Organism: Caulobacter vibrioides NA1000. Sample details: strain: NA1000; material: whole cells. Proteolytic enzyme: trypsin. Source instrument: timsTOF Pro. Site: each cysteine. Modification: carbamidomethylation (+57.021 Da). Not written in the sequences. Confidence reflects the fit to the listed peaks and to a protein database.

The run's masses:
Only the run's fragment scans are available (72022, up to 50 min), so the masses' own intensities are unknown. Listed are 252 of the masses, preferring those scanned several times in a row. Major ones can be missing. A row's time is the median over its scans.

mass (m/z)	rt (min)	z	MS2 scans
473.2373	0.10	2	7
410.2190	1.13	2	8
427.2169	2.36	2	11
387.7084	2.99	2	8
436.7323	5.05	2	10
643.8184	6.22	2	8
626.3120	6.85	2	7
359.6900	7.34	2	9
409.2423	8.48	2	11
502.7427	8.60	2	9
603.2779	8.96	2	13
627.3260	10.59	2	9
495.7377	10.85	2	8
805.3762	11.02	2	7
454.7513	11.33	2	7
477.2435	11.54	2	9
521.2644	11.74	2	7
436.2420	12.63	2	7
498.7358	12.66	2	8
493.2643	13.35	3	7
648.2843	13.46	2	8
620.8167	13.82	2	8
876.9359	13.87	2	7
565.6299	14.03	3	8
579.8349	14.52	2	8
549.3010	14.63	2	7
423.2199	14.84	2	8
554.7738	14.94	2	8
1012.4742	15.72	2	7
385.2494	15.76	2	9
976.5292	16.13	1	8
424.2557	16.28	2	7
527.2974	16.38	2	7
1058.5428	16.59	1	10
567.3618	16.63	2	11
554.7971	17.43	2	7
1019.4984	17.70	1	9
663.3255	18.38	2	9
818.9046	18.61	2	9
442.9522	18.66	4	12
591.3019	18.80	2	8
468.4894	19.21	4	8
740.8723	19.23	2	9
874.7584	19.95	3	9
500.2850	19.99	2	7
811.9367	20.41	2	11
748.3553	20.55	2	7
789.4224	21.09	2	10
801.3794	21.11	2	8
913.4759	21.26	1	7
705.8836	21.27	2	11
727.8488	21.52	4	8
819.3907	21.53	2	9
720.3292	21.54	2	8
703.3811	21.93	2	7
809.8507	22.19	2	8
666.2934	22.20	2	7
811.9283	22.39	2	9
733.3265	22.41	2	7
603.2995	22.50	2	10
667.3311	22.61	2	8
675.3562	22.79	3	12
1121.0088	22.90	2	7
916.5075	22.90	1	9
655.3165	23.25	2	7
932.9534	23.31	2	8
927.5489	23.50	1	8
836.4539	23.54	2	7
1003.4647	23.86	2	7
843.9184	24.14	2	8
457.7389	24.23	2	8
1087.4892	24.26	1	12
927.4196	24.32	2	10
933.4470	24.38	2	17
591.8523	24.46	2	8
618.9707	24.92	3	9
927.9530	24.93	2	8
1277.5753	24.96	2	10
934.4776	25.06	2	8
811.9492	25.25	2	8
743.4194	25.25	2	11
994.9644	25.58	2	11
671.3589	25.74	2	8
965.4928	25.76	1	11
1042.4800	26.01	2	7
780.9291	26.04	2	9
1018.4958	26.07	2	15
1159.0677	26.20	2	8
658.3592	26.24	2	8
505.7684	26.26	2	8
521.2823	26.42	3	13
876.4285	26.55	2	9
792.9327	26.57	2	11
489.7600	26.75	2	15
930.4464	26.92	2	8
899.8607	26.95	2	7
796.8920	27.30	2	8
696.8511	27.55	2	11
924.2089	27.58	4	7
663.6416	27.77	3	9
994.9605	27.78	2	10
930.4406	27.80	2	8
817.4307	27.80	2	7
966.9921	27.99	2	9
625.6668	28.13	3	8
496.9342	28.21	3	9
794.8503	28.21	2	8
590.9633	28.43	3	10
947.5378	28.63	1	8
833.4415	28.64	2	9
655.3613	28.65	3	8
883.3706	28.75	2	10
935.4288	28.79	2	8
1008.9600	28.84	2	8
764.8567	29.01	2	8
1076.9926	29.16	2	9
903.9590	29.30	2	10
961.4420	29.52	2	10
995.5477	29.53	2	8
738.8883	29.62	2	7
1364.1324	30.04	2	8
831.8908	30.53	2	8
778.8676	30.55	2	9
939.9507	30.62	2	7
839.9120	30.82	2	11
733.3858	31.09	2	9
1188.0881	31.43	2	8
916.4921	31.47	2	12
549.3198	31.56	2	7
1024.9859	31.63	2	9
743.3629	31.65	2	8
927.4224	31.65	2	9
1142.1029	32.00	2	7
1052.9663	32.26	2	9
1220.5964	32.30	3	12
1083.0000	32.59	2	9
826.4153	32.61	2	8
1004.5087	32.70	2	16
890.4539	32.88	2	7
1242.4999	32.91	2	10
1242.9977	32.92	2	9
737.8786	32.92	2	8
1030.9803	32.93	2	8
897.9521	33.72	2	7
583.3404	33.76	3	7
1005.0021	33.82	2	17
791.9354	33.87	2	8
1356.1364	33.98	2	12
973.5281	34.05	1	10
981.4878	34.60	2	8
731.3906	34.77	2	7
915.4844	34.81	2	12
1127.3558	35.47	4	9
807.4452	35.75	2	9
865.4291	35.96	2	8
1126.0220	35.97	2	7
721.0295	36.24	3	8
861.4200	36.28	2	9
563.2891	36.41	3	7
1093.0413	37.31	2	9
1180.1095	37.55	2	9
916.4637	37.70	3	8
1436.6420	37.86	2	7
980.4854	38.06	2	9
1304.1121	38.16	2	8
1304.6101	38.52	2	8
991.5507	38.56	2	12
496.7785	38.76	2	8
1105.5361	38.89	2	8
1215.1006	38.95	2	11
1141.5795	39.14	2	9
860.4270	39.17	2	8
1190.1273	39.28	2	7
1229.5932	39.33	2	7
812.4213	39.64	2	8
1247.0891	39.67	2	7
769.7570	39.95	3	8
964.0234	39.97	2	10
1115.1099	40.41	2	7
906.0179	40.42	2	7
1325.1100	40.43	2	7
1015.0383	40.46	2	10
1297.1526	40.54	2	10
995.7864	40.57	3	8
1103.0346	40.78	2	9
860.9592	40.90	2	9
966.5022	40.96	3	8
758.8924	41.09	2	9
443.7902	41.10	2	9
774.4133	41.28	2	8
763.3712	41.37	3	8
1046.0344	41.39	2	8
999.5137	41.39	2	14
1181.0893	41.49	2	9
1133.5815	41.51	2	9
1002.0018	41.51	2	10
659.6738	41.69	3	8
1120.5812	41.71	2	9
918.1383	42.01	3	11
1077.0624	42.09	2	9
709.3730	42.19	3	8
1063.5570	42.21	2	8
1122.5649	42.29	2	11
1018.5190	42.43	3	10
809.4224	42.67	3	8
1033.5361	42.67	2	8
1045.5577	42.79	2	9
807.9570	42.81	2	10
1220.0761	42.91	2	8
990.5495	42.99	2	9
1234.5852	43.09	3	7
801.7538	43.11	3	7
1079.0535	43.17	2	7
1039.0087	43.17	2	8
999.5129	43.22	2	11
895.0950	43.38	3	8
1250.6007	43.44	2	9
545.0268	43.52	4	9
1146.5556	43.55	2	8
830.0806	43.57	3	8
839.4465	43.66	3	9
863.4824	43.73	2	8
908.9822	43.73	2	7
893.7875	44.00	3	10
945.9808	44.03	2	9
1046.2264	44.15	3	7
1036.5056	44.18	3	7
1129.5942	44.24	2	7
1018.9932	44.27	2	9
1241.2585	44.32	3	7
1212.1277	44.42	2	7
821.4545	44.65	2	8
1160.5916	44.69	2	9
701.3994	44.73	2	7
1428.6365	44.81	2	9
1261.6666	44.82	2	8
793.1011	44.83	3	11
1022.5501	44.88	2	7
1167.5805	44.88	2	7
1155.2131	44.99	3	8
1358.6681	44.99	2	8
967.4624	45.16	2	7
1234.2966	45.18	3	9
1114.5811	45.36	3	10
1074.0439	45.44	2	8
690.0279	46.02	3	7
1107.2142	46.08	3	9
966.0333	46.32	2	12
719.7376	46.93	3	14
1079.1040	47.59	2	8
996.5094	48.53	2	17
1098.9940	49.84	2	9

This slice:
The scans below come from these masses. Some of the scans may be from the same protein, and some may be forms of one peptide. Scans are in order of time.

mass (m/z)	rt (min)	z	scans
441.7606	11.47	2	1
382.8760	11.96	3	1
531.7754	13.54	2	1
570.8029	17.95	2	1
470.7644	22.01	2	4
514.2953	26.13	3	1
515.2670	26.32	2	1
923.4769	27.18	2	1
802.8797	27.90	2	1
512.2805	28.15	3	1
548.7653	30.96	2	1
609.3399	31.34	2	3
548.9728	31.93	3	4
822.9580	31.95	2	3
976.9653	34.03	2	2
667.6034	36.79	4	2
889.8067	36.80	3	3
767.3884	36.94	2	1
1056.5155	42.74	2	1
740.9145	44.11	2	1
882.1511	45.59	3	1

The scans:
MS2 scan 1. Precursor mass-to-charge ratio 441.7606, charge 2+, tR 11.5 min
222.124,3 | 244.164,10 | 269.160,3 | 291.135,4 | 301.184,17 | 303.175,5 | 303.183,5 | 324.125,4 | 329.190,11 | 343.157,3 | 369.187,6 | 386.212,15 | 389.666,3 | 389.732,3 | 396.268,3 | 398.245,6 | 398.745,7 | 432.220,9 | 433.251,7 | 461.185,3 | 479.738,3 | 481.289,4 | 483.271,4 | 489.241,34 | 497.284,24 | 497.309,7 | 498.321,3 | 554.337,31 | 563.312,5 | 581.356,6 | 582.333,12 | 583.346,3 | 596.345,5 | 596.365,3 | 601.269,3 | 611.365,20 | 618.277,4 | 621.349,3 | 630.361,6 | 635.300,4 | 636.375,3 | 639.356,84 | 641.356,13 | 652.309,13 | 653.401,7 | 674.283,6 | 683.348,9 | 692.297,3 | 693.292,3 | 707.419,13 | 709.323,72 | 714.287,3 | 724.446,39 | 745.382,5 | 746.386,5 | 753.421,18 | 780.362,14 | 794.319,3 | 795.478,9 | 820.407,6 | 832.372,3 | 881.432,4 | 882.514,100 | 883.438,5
Peptide call: SAARPVGPK
Reliability: 99%
Peak labels: 244.164 is y2+; 301.184 is y3+; 369.187 is b4-NH3+; 386.212 is b4+; 389.732 is y8-NH3++; 398.245 is y8++; 433.251 is prec-NH3++; 483.271 is b5+; 497.309 is y5+; 554.337 is a6+; 582.333 is b6+; 621.349 is b7-H2O+; 636.375 is y6-NH3+; 639.356 is b7+; 653.401 is y6+; 707.419 is y7-NH3+; 724.446 is y7+; 795.478 is y8+; 882.514 is prec+

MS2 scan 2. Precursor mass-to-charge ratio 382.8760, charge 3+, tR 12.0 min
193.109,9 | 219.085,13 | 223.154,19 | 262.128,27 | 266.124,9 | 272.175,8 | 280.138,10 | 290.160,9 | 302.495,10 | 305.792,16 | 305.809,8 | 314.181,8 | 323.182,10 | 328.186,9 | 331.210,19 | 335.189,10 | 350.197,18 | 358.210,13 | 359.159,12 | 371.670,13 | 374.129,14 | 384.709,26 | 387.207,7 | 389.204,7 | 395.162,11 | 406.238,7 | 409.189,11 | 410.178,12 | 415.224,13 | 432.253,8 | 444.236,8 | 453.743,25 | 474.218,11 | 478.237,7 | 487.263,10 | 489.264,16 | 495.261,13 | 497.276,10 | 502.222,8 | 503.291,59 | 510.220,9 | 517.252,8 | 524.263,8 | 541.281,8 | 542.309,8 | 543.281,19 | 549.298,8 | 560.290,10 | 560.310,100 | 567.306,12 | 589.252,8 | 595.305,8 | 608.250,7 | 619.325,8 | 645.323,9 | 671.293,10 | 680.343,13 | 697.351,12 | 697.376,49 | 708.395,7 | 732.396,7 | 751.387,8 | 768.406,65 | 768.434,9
Peptide call: VAAHAHGASGIR
Reliability: 90%
Peak labels: 266.124 is int. AHG; 280.138 is int. AAH; 302.495 is y9+++; 384.709 is y8++; 415.224 is y4-NH3+; 432.253 is y4+; 444.236 is y9-H2O++; 503.291 is y5+; 524.263 is y11++; 542.309 is y6-H2O+; 543.281 is y6-NH3+; 560.310 is y6+; 680.343 is y7-NH3+; 697.351 is b8-H2O+; 697.376 is y7+; 751.387 is y8-NH3+; 768.406 is y8+

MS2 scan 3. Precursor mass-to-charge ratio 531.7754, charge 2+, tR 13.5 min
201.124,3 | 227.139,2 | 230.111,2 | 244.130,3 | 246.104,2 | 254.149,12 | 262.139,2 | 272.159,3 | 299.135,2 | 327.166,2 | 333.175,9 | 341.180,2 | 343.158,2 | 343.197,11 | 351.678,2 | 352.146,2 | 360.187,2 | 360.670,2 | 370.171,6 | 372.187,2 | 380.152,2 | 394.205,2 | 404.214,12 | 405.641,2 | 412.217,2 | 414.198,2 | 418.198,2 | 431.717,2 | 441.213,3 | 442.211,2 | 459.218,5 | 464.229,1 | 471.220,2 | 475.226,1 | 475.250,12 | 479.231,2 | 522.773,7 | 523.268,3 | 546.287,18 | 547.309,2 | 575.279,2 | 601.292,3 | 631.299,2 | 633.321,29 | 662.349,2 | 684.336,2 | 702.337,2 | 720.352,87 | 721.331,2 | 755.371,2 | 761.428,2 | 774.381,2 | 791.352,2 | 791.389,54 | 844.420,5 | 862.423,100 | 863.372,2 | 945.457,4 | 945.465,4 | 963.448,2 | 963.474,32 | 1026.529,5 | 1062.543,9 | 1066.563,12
Peptide call: VTAASSAAAADK
Reliability: 99%
Peak labels: 201.124 is b2+; 244.130 is y2-H2O+; 254.149 is b3-H2O+; 262.139 is y2+; 272.159 is b3+; 333.175 is y3+; 343.197 is b4+; 351.678 is y8-H2O++; 404.214 is y4+; 412.217 is b5-H2O+; 431.717 is y10++; 475.250 is y5+; 522.773 is prec-H2O++; 546.287 is y6+; 633.321 is y7+; 702.337 is y8-H2O+; 720.352 is y8+; 791.389 is y9+; 844.420 is y10-H2O+; 862.423 is y10+; 945.465 is y11-H2O+; 963.474 is y11+; 1062.543 is prec+

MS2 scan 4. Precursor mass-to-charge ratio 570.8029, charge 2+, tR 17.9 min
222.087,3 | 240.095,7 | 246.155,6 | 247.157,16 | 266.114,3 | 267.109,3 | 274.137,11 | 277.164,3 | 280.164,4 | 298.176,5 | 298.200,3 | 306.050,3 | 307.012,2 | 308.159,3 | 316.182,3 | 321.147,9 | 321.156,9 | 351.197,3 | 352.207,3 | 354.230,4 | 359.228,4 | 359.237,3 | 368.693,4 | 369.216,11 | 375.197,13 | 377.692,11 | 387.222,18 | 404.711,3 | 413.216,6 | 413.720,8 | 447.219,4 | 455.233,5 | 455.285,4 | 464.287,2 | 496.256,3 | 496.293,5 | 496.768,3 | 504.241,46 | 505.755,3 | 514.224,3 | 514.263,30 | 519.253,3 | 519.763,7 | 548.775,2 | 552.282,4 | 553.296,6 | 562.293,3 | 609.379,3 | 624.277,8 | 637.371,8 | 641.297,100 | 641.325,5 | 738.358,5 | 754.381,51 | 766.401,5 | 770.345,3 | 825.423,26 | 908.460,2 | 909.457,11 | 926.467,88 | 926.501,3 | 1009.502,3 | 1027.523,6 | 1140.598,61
Peptide call: LTTALHEEAR
Reliability: 99%
Peak labels: 246.155 is y2+; 267.109 is int. HE; 274.137 is int. TTA; 298.176 is b3-H2O+; 316.182 is b3+; 321.156 is y5++; 359.228 is a4+; 368.693 is y6-H2O++; 369.216 is b4-H2O+; 375.197 is y3+; 377.692 is y6++; 387.222 is b4+; 413.216 is y7++; 455.233 is y8-NH3++; 504.241 is y4+; 505.755 is y9-NH3++; 514.263 is y9++; 562.293 is prec-NH3++; 624.277 is y5-NH3+; 637.371 is b6+; 641.297 is y5+; 754.381 is y6+; 766.401 is b7+; 825.423 is y7+; 908.460 is y8-H2O+; 909.457 is y8-NH3+; 926.467 is y8+; 1009.502 is y9-H2O+; 1027.523 is y9+; 1140.598 is prec+

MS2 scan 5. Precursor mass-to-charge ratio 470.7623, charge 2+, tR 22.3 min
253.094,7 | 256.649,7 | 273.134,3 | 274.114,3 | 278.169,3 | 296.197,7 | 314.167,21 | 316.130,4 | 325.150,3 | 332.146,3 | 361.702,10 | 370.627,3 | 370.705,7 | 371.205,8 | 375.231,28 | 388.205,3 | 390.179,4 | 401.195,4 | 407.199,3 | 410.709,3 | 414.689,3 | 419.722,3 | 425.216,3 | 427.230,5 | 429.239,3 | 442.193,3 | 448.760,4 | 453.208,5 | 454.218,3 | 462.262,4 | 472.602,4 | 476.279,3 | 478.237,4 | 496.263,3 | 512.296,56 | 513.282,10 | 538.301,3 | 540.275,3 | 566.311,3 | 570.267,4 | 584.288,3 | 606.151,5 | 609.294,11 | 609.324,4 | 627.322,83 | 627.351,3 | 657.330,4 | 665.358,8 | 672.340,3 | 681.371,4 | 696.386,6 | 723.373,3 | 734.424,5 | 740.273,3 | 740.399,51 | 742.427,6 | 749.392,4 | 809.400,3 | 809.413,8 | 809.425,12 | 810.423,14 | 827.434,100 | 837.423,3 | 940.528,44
Peptide call: LSLDHVTR
Reliability: 99%
Peak labels: 253.094 is int. DH; 256.649 is y4++; 296.197 is b3-H2O+; 314.167 is y5++; 361.702 is y6-H2O++; 370.705 is y6++; 375.231 is y3+; 429.239 is b4+; 453.208 is int. SLDH; 512.296 is y4+; 627.322 is y5+; 665.358 is b6+; 723.373 is y6-NH3+; 740.399 is y6+; 809.425 is y7-H2O+; 810.423 is y7-NH3+; 827.434 is y7+

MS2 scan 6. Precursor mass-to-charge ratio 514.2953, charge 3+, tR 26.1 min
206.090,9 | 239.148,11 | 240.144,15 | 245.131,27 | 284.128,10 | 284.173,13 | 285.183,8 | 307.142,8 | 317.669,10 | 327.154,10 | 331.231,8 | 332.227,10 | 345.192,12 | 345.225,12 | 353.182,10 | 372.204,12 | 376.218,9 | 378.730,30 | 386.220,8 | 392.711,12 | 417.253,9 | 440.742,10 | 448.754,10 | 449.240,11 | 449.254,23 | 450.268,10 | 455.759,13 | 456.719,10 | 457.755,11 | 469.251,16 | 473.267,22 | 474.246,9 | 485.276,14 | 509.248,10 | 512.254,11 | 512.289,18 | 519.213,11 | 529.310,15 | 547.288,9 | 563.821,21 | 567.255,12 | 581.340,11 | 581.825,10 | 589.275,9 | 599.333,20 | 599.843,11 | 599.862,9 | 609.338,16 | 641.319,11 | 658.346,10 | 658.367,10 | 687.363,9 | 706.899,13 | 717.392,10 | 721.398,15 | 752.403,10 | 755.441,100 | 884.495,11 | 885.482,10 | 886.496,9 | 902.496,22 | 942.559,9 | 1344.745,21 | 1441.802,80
Peptide call: VPFAWGKPGKPASAK
Reliability: 99%
Peak labels: 372.204 is int. WGK; 376.218 is y4+; 469.251 is int. WGKP; 473.267 is y5+; 563.821 is y11++; 599.333 is y12++; 658.346 is b6+; 687.363 is int. PFAWGK; 721.398 is y14++; 755.441 is y8+; 1344.745 is y13+; 1441.802 is y14+

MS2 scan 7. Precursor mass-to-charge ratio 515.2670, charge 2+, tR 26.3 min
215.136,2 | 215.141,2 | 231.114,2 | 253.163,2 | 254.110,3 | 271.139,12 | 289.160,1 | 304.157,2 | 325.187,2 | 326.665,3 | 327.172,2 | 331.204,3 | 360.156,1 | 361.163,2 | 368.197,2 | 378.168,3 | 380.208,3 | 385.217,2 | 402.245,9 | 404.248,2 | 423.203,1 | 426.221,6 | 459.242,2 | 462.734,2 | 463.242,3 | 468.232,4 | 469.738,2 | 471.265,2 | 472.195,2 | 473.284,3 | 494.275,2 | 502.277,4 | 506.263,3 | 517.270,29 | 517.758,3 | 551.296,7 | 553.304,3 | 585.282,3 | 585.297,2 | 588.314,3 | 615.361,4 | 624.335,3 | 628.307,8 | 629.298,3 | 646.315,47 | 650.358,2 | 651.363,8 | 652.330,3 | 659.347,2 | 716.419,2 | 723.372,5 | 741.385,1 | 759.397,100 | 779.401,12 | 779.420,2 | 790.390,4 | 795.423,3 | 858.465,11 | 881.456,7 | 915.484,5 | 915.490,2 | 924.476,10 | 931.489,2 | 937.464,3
Peptide call: NGVLEDNLR
Reliability: 99%
Peak labels: 254.110 is b3-NH3+; 271.139 is b3+; 385.217 is y3-NH3+; 402.245 is y3+; 506.263 is prec-H2O++; 517.270 is y4+; 628.307 is y5-H2O+; 646.315 is y5+; 741.385 is y6-H2O+; 759.397 is y6+; 858.465 is y7+; 915.490 is y8+
Further peaks fit a co-eluting peptide: FTEVGYVGR [z=2] - 378.168 is b3+; 494.275 is y4+; 551.296 is y5+; 650.358 is y6+; 779.401 is y7+

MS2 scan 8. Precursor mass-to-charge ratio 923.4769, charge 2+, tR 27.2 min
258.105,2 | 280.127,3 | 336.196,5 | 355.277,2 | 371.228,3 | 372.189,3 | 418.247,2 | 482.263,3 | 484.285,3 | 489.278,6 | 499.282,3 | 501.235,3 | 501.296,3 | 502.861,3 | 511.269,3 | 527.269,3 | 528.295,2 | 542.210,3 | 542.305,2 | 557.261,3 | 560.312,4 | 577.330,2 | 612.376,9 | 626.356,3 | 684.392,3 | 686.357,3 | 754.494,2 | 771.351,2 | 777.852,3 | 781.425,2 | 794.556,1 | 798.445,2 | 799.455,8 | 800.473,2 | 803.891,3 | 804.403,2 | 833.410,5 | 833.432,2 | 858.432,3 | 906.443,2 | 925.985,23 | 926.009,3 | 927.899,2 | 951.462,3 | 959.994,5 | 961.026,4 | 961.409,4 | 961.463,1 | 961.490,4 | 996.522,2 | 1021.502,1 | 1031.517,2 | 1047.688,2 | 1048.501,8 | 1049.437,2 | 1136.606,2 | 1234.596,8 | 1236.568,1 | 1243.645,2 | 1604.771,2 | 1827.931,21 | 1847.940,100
Peptide call: LKEQLWSQETNATAAR
Reliability: 99%
Peak labels: 371.228 is b3+; 418.247 is y4+; 482.263 is b4-NH3+; 489.278 is y5+; 499.282 is b4+; 612.376 is b5+; 686.357 is y7-H2O+; 781.425 is b6-NH3+; 798.445 is b6+; 833.410 is y8+; 858.432 is y15-NH3++; 961.463 is y9+; 996.522 is b8-NH3+; 1048.501 is y10+; 1234.596 is y11+; 1243.645 is b10+; 1604.771 is y14+

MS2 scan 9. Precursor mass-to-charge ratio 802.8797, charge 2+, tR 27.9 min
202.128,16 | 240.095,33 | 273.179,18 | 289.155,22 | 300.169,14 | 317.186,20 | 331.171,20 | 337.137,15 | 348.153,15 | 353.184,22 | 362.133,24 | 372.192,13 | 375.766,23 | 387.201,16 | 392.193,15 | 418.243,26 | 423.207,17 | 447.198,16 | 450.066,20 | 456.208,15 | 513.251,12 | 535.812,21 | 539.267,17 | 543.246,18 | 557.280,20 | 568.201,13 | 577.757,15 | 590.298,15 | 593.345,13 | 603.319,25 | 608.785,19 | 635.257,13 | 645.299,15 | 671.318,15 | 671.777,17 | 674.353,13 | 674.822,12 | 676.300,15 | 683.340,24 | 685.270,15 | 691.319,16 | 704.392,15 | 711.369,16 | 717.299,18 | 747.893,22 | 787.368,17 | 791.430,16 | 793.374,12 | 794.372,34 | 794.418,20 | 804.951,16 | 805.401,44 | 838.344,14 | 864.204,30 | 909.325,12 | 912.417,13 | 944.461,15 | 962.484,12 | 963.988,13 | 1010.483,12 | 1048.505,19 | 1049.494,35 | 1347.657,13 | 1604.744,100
Peptide call: EQLWSQETNATAAR
Reliability: 90%
Peak labels: 240.095 is b2-H2O+; 300.169 is y3-NH3+; 353.184 is b3-H2O+; 387.201 is int. LWS; 418.243 is y4+; 539.267 is b4-H2O+; 557.280 is b4+; 603.319 is y6+; 608.785 is y11-H2O++; 794.372 is prec-NH3++; 944.461 is y9-NH3+; 1048.505 is y10+; 1347.657 is y12+

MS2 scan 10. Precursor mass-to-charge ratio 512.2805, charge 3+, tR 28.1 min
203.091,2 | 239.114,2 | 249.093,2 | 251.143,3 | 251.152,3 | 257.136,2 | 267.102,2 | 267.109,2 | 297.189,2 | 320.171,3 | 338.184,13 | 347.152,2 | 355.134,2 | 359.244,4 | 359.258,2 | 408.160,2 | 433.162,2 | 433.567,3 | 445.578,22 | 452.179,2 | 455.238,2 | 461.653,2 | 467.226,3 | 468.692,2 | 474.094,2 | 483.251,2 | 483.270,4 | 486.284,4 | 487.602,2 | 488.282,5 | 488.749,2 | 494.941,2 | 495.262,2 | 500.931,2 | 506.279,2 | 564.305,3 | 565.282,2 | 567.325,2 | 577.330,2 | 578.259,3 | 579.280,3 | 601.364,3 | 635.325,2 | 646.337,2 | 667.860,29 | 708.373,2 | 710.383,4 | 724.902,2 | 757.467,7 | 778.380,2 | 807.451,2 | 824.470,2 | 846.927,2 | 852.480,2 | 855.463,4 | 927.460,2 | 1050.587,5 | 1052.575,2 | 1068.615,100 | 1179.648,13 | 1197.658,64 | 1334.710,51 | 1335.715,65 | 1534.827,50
Peptide call: SLHEPVDRLELAR
Reliability: 99%
Peak labels: 239.114 is int. HE-CO; 251.152 is int. LH; 267.109 is int. HE; 320.171 is b3-H2O+; 338.184 is b3+; 359.244 is y3+; 445.578 is y11+++; 467.226 is b4+; 483.270 is y12+++; 486.284 is y8++; 488.282 is y4+; 506.279 is prec-H2O+++; 601.364 is y5+; 667.860 is y11++; 710.383 is int. PVDRLE; 757.467 is y6+; 778.380 is b7+; 855.463 is y7-NH3+; 1050.587 is y9-H2O+; 1068.615 is y9+; 1179.648 is y10-H2O+; 1197.658 is y10+; 1334.710 is y11+; 1335.715 is y11+ iso1; 1534.827 is prec+

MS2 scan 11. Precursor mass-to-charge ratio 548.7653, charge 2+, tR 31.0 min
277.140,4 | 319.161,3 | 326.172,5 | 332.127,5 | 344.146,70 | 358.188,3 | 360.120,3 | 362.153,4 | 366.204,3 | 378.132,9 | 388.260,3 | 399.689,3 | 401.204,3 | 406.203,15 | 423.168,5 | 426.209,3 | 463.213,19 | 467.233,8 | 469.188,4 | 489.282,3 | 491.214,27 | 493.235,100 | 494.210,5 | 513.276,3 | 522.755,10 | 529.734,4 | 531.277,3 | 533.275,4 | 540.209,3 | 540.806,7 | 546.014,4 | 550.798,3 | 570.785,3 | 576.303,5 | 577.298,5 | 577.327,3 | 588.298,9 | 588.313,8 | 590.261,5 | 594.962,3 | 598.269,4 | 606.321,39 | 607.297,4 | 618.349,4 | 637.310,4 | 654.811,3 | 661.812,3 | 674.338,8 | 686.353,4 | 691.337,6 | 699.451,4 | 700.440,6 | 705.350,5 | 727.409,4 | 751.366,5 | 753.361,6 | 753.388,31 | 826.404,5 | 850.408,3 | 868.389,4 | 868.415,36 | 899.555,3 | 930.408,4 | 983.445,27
Peptide call: LDDFLSGSSR
Reliability: 99%
Peak labels: 344.146 is b3+; 378.132 is int. DDF; 406.203 is y4+; 491.214 is b4+; 493.235 is y5+; 588.313 is y6-H2O+; 606.321 is y6+; 691.337 is b6+; 753.388 is y7+; 850.408 is y8-H2O+; 868.415 is y8+; 983.445 is y9+

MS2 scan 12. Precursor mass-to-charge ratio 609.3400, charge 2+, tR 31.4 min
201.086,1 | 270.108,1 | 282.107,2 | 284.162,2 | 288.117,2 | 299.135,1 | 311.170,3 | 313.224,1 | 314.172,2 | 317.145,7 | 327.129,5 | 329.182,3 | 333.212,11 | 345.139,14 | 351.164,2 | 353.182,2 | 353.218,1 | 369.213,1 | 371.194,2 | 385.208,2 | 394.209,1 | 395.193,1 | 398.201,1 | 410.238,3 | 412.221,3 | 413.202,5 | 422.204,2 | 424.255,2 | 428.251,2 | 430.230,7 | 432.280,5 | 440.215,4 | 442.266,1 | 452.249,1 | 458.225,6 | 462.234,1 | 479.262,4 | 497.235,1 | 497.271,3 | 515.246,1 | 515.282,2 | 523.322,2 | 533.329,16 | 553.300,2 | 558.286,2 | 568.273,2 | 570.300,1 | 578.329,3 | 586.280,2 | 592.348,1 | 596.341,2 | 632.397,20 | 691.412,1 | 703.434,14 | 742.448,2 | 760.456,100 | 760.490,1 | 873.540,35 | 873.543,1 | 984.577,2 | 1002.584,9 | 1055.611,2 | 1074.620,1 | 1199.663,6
Peptide call: GSAELGAVTVSVK
Reliability: 99%
Peak labels: 201.086 is int. AE; 270.108 is int. SAE-H2O; 288.117 is int. SAE; 314.172 is int. AEL; 317.145 is a4+; 327.129 is b4-H2O+; 329.182 is int. GAVT; 333.212 is y3+; 345.139 is b4+; 371.194 is int. AELG; 430.230 is a5+; 432.280 is y4+; 440.215 is b5-H2O+; 458.225 is b5+; 497.235 is b6-H2O+; 515.246 is b6+; 533.329 is y5+; 558.286 is a7+; 568.273 is b7-H2O+; 586.280 is b7+; 632.397 is y6+; 703.434 is y7+; 742.448 is y8-H2O+; 760.456 is y8+; 873.540 is y9+; 984.577 is y10-H2O+; 1002.584 is y10+; 1055.611 is y11-H2O+

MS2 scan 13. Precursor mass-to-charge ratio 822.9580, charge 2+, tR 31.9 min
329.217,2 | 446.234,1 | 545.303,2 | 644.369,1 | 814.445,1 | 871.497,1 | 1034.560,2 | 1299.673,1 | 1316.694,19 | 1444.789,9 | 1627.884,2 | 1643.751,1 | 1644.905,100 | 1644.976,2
Peptide call: SLKPGQYNLVVEAAR
Reliability: 99%
Peak labels: 329.217 is b3+; 446.234 is y4+; 545.303 is y5+; 644.369 is y6+; 814.445 is prec-NH3++; 871.497 is y8+; 1034.560 is y9+; 1299.673 is y12-NH3+; 1316.694 is y12+; 1444.789 is y13+; 1644.905 is prec+

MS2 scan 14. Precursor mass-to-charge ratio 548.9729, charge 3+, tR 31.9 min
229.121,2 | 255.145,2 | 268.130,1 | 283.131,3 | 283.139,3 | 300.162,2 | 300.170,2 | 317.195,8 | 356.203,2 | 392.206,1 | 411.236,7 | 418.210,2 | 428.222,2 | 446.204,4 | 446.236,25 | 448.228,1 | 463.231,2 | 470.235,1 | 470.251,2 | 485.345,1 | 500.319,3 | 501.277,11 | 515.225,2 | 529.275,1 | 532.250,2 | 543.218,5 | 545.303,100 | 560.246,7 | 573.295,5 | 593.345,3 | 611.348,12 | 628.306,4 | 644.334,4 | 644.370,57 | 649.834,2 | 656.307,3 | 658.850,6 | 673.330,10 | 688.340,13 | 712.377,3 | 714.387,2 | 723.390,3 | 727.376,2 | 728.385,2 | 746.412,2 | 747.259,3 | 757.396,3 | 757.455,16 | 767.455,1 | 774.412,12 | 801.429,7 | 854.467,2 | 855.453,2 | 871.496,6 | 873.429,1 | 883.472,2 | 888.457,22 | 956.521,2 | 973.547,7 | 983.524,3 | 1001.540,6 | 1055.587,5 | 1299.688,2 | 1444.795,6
Same neutral mass as scan 13, at another charge and at about the same time. The peaks in common include that scan's y4+, y5+, y6+, y8+ and y13+.
Peptide call: SLKPGQYNLVVEAAR
Reliability: 99%
Peak labels: 283.139 is int. PGQ; 300.170 is y3-NH3+; 317.195 is y3+; 411.236 is int. KPGQ; 428.222 is y4-H2O+; 446.204 is int. PGQY; 446.236 is y4+; 501.277 is b9++; 545.303 is y5+; 560.246 is int. PGQYN; 573.295 is y10-NH3++; 593.345 is b6-H2O+; 611.348 is b6+; 644.370 is y6+; 658.850 is y12++; 673.330 is int. PGQYNL; 714.387 is y13-NH3++; 757.455 is y7+; 774.412 is b7+; 854.467 is y8-NH3+; 871.496 is y8+; 888.457 is b8+; 973.547 is a9+; 983.524 is b9-H2O+; 1001.540 is b9+; 1444.795 is y13+

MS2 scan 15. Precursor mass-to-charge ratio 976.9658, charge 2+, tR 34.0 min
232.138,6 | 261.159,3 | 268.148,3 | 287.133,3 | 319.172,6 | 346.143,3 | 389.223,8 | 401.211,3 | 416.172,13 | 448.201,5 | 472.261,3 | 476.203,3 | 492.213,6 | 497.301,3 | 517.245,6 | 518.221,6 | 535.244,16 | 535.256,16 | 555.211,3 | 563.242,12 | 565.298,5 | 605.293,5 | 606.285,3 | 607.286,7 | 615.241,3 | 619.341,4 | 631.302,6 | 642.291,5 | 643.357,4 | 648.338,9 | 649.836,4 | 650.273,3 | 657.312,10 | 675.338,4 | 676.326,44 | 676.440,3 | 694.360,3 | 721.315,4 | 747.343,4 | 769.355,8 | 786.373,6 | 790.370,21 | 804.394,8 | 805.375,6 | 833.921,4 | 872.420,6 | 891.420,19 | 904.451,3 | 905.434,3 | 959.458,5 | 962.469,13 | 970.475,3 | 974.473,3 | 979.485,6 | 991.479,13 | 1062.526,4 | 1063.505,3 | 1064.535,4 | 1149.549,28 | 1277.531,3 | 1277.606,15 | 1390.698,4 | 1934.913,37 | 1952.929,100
Peptide call: ATDQFLQSASLNAASESGR
Reliability: 99%
Peak labels: 232.138 is y2+; 287.133 is int. QSA; 319.172 is y3+; 416.172 is b4+; 517.245 is y5-H2O+; 518.221 is y5-NH3+; 535.244 is y5+; 563.242 is b5+; 606.285 is y6+; 648.338 is a6+; 676.326 is b6+; 786.373 is b7-H2O+; 804.394 is b7+; 891.420 is b8+; 904.451 is y9+; 962.469 is b9+; 974.473 is y10-NH3+; 991.479 is y10+; 1062.526 is y11+; 1149.549 is y12+; 1277.606 is y13+; 1390.698 is y14+; 1952.929 is prec+

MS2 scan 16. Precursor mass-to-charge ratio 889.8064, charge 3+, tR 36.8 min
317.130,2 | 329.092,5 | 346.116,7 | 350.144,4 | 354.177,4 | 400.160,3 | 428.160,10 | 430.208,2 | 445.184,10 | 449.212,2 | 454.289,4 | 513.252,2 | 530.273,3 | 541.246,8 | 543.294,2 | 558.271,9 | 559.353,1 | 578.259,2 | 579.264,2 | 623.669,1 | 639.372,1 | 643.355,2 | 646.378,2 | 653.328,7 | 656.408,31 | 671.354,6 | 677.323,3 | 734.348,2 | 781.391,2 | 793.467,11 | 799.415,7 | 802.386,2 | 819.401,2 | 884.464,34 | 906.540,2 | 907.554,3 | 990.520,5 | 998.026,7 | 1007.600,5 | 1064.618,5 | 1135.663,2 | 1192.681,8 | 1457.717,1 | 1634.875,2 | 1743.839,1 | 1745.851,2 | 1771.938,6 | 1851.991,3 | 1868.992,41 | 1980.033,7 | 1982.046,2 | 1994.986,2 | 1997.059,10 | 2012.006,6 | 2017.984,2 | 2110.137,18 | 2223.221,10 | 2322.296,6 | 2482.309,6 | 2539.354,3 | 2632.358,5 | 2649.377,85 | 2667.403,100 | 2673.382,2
Peptide call: QGCVILQPHDVEVGAGTLHPATVLR
Reliability: 99%
Peak labels: 317.130 is int. GCV; 329.092 is b3-NH3+; 346.116 is b3+; 350.144 is int. PHD; 428.160 is b4-NH3+; 430.208 is int. GCVI; 445.184 is b4+; 449.212 is int. PHDV; 530.273 is a5+; 541.246 is b5-NH3+; 558.271 is b5+; 559.353 is y5+; 578.259 is int. PHDVE; 639.372 is y6-NH3+; 643.355 is a6+; 646.378 is y13++; 656.408 is y6+; 671.354 is b6+; 677.323 is int. PHDVEV; 781.391 is b7-H2O+; 793.467 is y7+; 799.415 is b7+; 802.386 is b15++; 906.540 is y8+; 990.520 is y19-NH3++; 1007.600 is y9+; 1064.618 is y10+; 1135.663 is y11+; 1192.681 is y12+; 1457.717 is b13-H2O+; 1634.875 is y16+; 1743.839 is b17-H2O+; 1771.938 is y17+; 1851.991 is y18-NH3+; 1868.992 is y18+; 1980.033 is y19-NH3+; 1994.986 is b19-NH3+; 1997.059 is y19+; 2012.006 is b19+; 2110.137 is y20+; 2223.221 is y21+; 2322.296 is y22+; 2482.309 is y23+; 2539.354 is y24+; 2667.403 is prec+

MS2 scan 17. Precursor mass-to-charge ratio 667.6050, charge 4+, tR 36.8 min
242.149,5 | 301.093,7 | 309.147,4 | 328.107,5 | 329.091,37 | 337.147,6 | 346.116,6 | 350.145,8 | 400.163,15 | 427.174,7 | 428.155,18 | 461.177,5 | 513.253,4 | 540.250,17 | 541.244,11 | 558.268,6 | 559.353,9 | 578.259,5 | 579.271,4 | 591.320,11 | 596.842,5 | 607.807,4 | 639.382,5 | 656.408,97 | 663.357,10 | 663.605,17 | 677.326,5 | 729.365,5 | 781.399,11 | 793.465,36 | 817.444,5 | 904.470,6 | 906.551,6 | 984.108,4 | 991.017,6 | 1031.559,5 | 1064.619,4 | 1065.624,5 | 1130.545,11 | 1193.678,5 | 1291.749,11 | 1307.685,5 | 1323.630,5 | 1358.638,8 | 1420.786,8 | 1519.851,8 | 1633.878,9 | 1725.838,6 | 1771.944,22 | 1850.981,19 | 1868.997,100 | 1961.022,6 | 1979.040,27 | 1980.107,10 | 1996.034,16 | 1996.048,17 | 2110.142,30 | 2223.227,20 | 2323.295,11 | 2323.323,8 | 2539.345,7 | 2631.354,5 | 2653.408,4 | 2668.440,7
Same neutral mass as scan 16, in a different charge state and at about the same time. The peaks in common include that scan's y7+, y8+, y10+, y17+, y18+, y20+, y21+ and y24+.
Peptide call: QGCVILQPHDVEVGAGTLHPATVLR
Reliability: 99%
Peak labels: 242.149 is int. LQ; 328.107 is b3-H2O+; 329.091 is b3-NH3+; 346.116 is b3+; 350.145 is int. PHD; 427.174 is b4-H2O+; 428.155 is b4-NH3+; 541.244 is b5-NH3+; 558.268 is b5+; 559.353 is y5+; 578.259 is int. PHDVE; 591.320 is y17+++; 596.842 is y12++; 639.382 is y6-NH3+; 656.408 is y6+; 663.357 is prec-NH3++++; 663.605 is prec-NH3++++ iso1; 677.326 is int. PHDVEV; 729.365 is b13-H2O++; 781.399 is b7-H2O+; 793.465 is y7+; 906.551 is y8+; 1064.619 is y10+; 1065.624 is y10+ iso1; 1130.545 is b10-H2O+; 1291.749 is y13+; 1358.638 is b12-H2O+; 1420.786 is y14+; 1519.851 is y15+; 1771.944 is y17+; 1850.981 is y18-H2O+; 1868.997 is y18+; 1979.040 is y19-H2O+; 2110.142 is y20+; 2223.227 is y21+; 2539.345 is y24+

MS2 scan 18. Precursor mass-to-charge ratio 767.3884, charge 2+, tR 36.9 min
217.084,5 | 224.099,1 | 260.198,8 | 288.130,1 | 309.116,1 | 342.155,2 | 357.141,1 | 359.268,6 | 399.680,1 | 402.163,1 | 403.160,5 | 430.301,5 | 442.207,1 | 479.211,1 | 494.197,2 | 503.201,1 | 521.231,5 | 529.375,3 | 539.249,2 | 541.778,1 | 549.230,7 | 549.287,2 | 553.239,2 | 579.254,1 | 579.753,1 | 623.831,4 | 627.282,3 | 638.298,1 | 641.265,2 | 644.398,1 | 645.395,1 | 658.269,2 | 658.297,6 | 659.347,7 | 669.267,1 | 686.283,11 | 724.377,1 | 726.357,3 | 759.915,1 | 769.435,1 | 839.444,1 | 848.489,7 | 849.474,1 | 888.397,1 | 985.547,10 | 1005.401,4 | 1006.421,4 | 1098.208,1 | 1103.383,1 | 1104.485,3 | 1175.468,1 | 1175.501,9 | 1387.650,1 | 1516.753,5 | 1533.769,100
Peptide call: SEANFHGFDVAVLK
Reliability: 99%
Peak labels: 217.084 is b2+; 260.198 is y2+; 342.155 is int. FHG; 359.268 is y3+; 402.163 is b4+; 430.301 is y4+; 494.197 is b9-H2O++; 503.201 is b9++; 529.375 is y5+; 549.230 is b5+; 579.254 is b11-H2O++; 579.753 is b11-NH3++; 623.831 is y11++; 644.398 is y6+; 658.297 is a6+; 659.347 is y12++; 669.267 is b6-NH3+; 686.283 is b6+; 848.489 is y8+; 985.547 is y9+; 1005.401 is b9+; 1104.485 is b10+; 1175.501 is b11+; 1387.650 is b13+; 1533.769 is prec+

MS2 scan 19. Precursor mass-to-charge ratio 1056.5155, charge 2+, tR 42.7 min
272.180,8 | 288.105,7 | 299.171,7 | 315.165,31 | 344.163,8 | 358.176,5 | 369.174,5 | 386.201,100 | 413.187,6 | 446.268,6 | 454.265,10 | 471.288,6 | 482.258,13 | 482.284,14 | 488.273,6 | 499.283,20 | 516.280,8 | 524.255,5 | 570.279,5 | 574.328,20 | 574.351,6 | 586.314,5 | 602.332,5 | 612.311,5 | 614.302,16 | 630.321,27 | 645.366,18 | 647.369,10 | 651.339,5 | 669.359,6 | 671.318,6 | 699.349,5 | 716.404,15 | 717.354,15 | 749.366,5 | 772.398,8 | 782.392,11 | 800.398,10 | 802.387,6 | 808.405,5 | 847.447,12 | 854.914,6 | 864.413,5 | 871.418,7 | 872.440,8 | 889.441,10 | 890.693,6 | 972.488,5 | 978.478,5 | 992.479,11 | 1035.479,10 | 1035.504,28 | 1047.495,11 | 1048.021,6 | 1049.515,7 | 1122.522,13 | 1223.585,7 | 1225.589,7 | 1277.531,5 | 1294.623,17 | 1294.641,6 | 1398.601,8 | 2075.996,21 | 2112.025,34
Peptide call: SLNAIMSTATSGMMAAQTGLR
Reliability: 99%
Peak labels: 299.171 is int. LNA; 315.165 is b3+; 369.174 is b4-NH3+; 386.201 is b4+; 446.268 is y4+; 471.288 is a5+; 482.258 is b5-NH3+; 499.283 is b5+; 574.328 is y5+; 602.332 is a6+; 612.311 is b6-H2O+; 630.321 is b6+; 645.366 is y6+; 699.349 is b7-H2O+; 716.404 is y7+; 717.354 is b7+; 800.398 is b8-H2O+; 847.447 is y8+; 854.914 is y17-H2O++; 871.418 is b9-H2O+; 889.441 is b9+; 972.488 is b10-H2O+; 978.478 is y9+; 1035.504 is y10+; 1047.495 is prec-H2O++; 1122.522 is y11+; 1223.585 is y12+; 1294.623 is y13+; 2112.025 is prec+

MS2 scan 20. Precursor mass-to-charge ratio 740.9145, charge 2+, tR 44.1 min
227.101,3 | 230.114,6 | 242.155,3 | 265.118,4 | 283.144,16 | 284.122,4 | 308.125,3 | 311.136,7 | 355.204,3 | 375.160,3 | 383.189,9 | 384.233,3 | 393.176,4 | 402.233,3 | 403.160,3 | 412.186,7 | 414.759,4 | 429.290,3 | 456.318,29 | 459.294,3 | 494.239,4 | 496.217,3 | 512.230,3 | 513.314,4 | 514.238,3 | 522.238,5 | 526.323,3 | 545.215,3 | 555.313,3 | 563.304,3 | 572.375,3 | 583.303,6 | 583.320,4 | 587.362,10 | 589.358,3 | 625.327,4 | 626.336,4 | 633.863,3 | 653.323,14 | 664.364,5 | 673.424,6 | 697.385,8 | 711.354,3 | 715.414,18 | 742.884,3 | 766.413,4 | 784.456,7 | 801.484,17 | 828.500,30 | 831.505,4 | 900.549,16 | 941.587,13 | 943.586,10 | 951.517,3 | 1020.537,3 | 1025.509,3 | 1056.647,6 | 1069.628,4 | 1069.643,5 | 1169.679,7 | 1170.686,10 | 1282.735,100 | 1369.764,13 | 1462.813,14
Peptide call: FYTQILQMPLVK
Reliability: 99%
Peak labels: 283.144 is a2+; 311.136 is b2+; 393.176 is int. YTQ; 412.186 is b3+; 414.759 is y7++; 456.318 is y4+; 522.238 is b4-H2O+; 587.362 is y5+; 653.323 is b5+; 715.414 is y6+; 766.413 is b6+; 828.500 is y7+; 941.587 is y8+; 1025.509 is b8+; 1069.643 is y9+; 1170.686 is y10+

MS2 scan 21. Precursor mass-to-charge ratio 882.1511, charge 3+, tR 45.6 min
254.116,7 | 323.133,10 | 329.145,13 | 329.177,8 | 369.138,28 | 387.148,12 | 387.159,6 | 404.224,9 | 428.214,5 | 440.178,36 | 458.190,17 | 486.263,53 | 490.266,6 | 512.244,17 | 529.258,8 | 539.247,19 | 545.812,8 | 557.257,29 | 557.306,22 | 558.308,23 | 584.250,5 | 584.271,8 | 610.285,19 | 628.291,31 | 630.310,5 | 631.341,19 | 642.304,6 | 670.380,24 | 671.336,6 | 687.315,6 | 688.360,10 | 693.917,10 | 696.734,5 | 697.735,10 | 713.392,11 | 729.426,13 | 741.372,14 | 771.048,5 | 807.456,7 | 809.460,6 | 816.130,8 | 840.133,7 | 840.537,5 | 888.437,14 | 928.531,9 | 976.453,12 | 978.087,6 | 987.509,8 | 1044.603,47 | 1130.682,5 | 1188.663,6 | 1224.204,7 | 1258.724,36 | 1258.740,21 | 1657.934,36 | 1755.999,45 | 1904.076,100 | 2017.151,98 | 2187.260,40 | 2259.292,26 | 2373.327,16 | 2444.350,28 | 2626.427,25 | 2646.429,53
Peptide call: EAADAVALFVAEAKPAVLAHIAPQGGK
Reliability: 99%
Peak labels: 254.116 is b3-H2O+; 329.145 is int. AADA; 369.138 is b4-H2O+; 387.148 is b4+; 404.224 is y8++; 440.178 is b5-H2O+; 458.190 is b5+; 486.263 is y5+; 529.258 is a6+; 539.247 is b6-H2O+; 545.812 is y11++; 557.257 is b6+; 557.306 is y6+; 610.285 is b7-H2O+; 628.291 is b7+; 670.380 is y7+; 693.917 is y14++; 729.426 is y15++; 741.372 is b8+; 807.456 is y8+; 888.437 is b9+; 987.509 is b10+; 1044.603 is y21++; 1258.724 is y13+; 1657.934 is y17+; 1904.076 is y19+; 2017.151 is y20+; 2187.260 is y22+; 2373.327 is y24+; 2444.350 is y25+

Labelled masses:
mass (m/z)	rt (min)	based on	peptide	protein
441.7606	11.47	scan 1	SAARPVGPK	Two-component response regulator petR (A0A0H3CC56)
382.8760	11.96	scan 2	VAAHAHGASGIR	L-lysine/L-arginine carboxypeptidase (A0A0H3CAM5)
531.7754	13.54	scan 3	VTAASSAAAADK	Two-component response regulator petR (A0A0H3CC56)
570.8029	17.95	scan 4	LTTALHEEAR	Uncharacterized protein (A0A0H3C6J0)
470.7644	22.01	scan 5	LSLDHVTR	DoxX family protein (A0A0H3CC51)
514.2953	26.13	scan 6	VPFAWGKPGKPASAK	Periplasmic protein (A0A0H3CCI1)
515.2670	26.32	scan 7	NGVLEDNLR	L-lysine/L-arginine carboxypeptidase (A0A0H3CAM5)
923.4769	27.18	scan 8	LKEQLWSQETNATAAR	Uncharacterized protein (A0A0H3C6J0)
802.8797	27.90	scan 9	EQLWSQETNATAAR	Uncharacterized protein (A0A0H3C6J0)
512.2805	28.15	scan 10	SLHEPVDRLELAR	Two-component response regulator petR (A0A0H3CC56)
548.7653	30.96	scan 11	LDDFLSGSSR	flaN
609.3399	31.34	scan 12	GSAELGAVTVSVK	Periplasmic protein (A0A0H3CCI1)
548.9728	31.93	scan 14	SLKPGQYNLVVEAAR	Periplasmic protein (A0A0H3CCI1)
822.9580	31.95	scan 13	SLKPGQYNLVVEAAR	Periplasmic protein (A0A0H3CCI1)
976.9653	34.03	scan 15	ATDQFLQSASLNAASESGR	flaN
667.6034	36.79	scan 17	QGCVILQPHDVEVGAGTLHPATVLR	glyQ
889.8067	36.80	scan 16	QGCVILQPHDVEVGAGTLHPATVLR	glyQ
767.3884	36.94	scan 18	SEANFHGFDVAVLK	glyQ
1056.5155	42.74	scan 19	SLNAIMSTATSGMMAAQTGLR	flaN
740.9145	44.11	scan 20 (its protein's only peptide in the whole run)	FYTQILQMPLVK	Lactoylglutathione lyase (A0A0H3CE72) (rests on one peptide)
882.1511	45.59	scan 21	EAADAVALFVAEAKPAVLAHIAPQGGK	Acyl-CoA dehydrogenase (A0A0H3CAZ0)

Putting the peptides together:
- Scans 1, 3 and 10: 3 peptides of Two-component response regulator petR (CCNA_03026, A0A0H3CC56). These scans cover residues 35-46, 130-138 and 177-189 of its 233 residues.
- Scans 2 and 7: 2 peptides of L-lysine/L-arginine carboxypeptidase (CCNA_02754, A0A0H3CAM5). These scans cover residues 252-263 and 311-319 of its 432 residues.
- Scans 4, 8 and 9: 3 peptides of Uncharacterized protein (CCNA_00756, A0A0H3C6J0). These scans cover residues 47-56 and 75-90 of its 92 residues.
- Scans 6, 12, 13 and 14: 3 peptides of Periplasmic protein (CCNA_03156, A0A0H3CCI1). These scans cover residues 120-134 and 144-171 of its 171 residues.
- Scans 11, 15 and 19: 3 peptides of Flagellar hook-associated protein 1 (flaN, A0A0H3C503). These scans cover residues 2-22, 63-81 and 136-145 of its 703 residues.
- Scans 16, 17 and 18: 2 peptides of Glycine--tRNA ligase alpha subunit (glyQ, B8H516). These scans cover residues 23-47 and 209-222 of its 299 residues.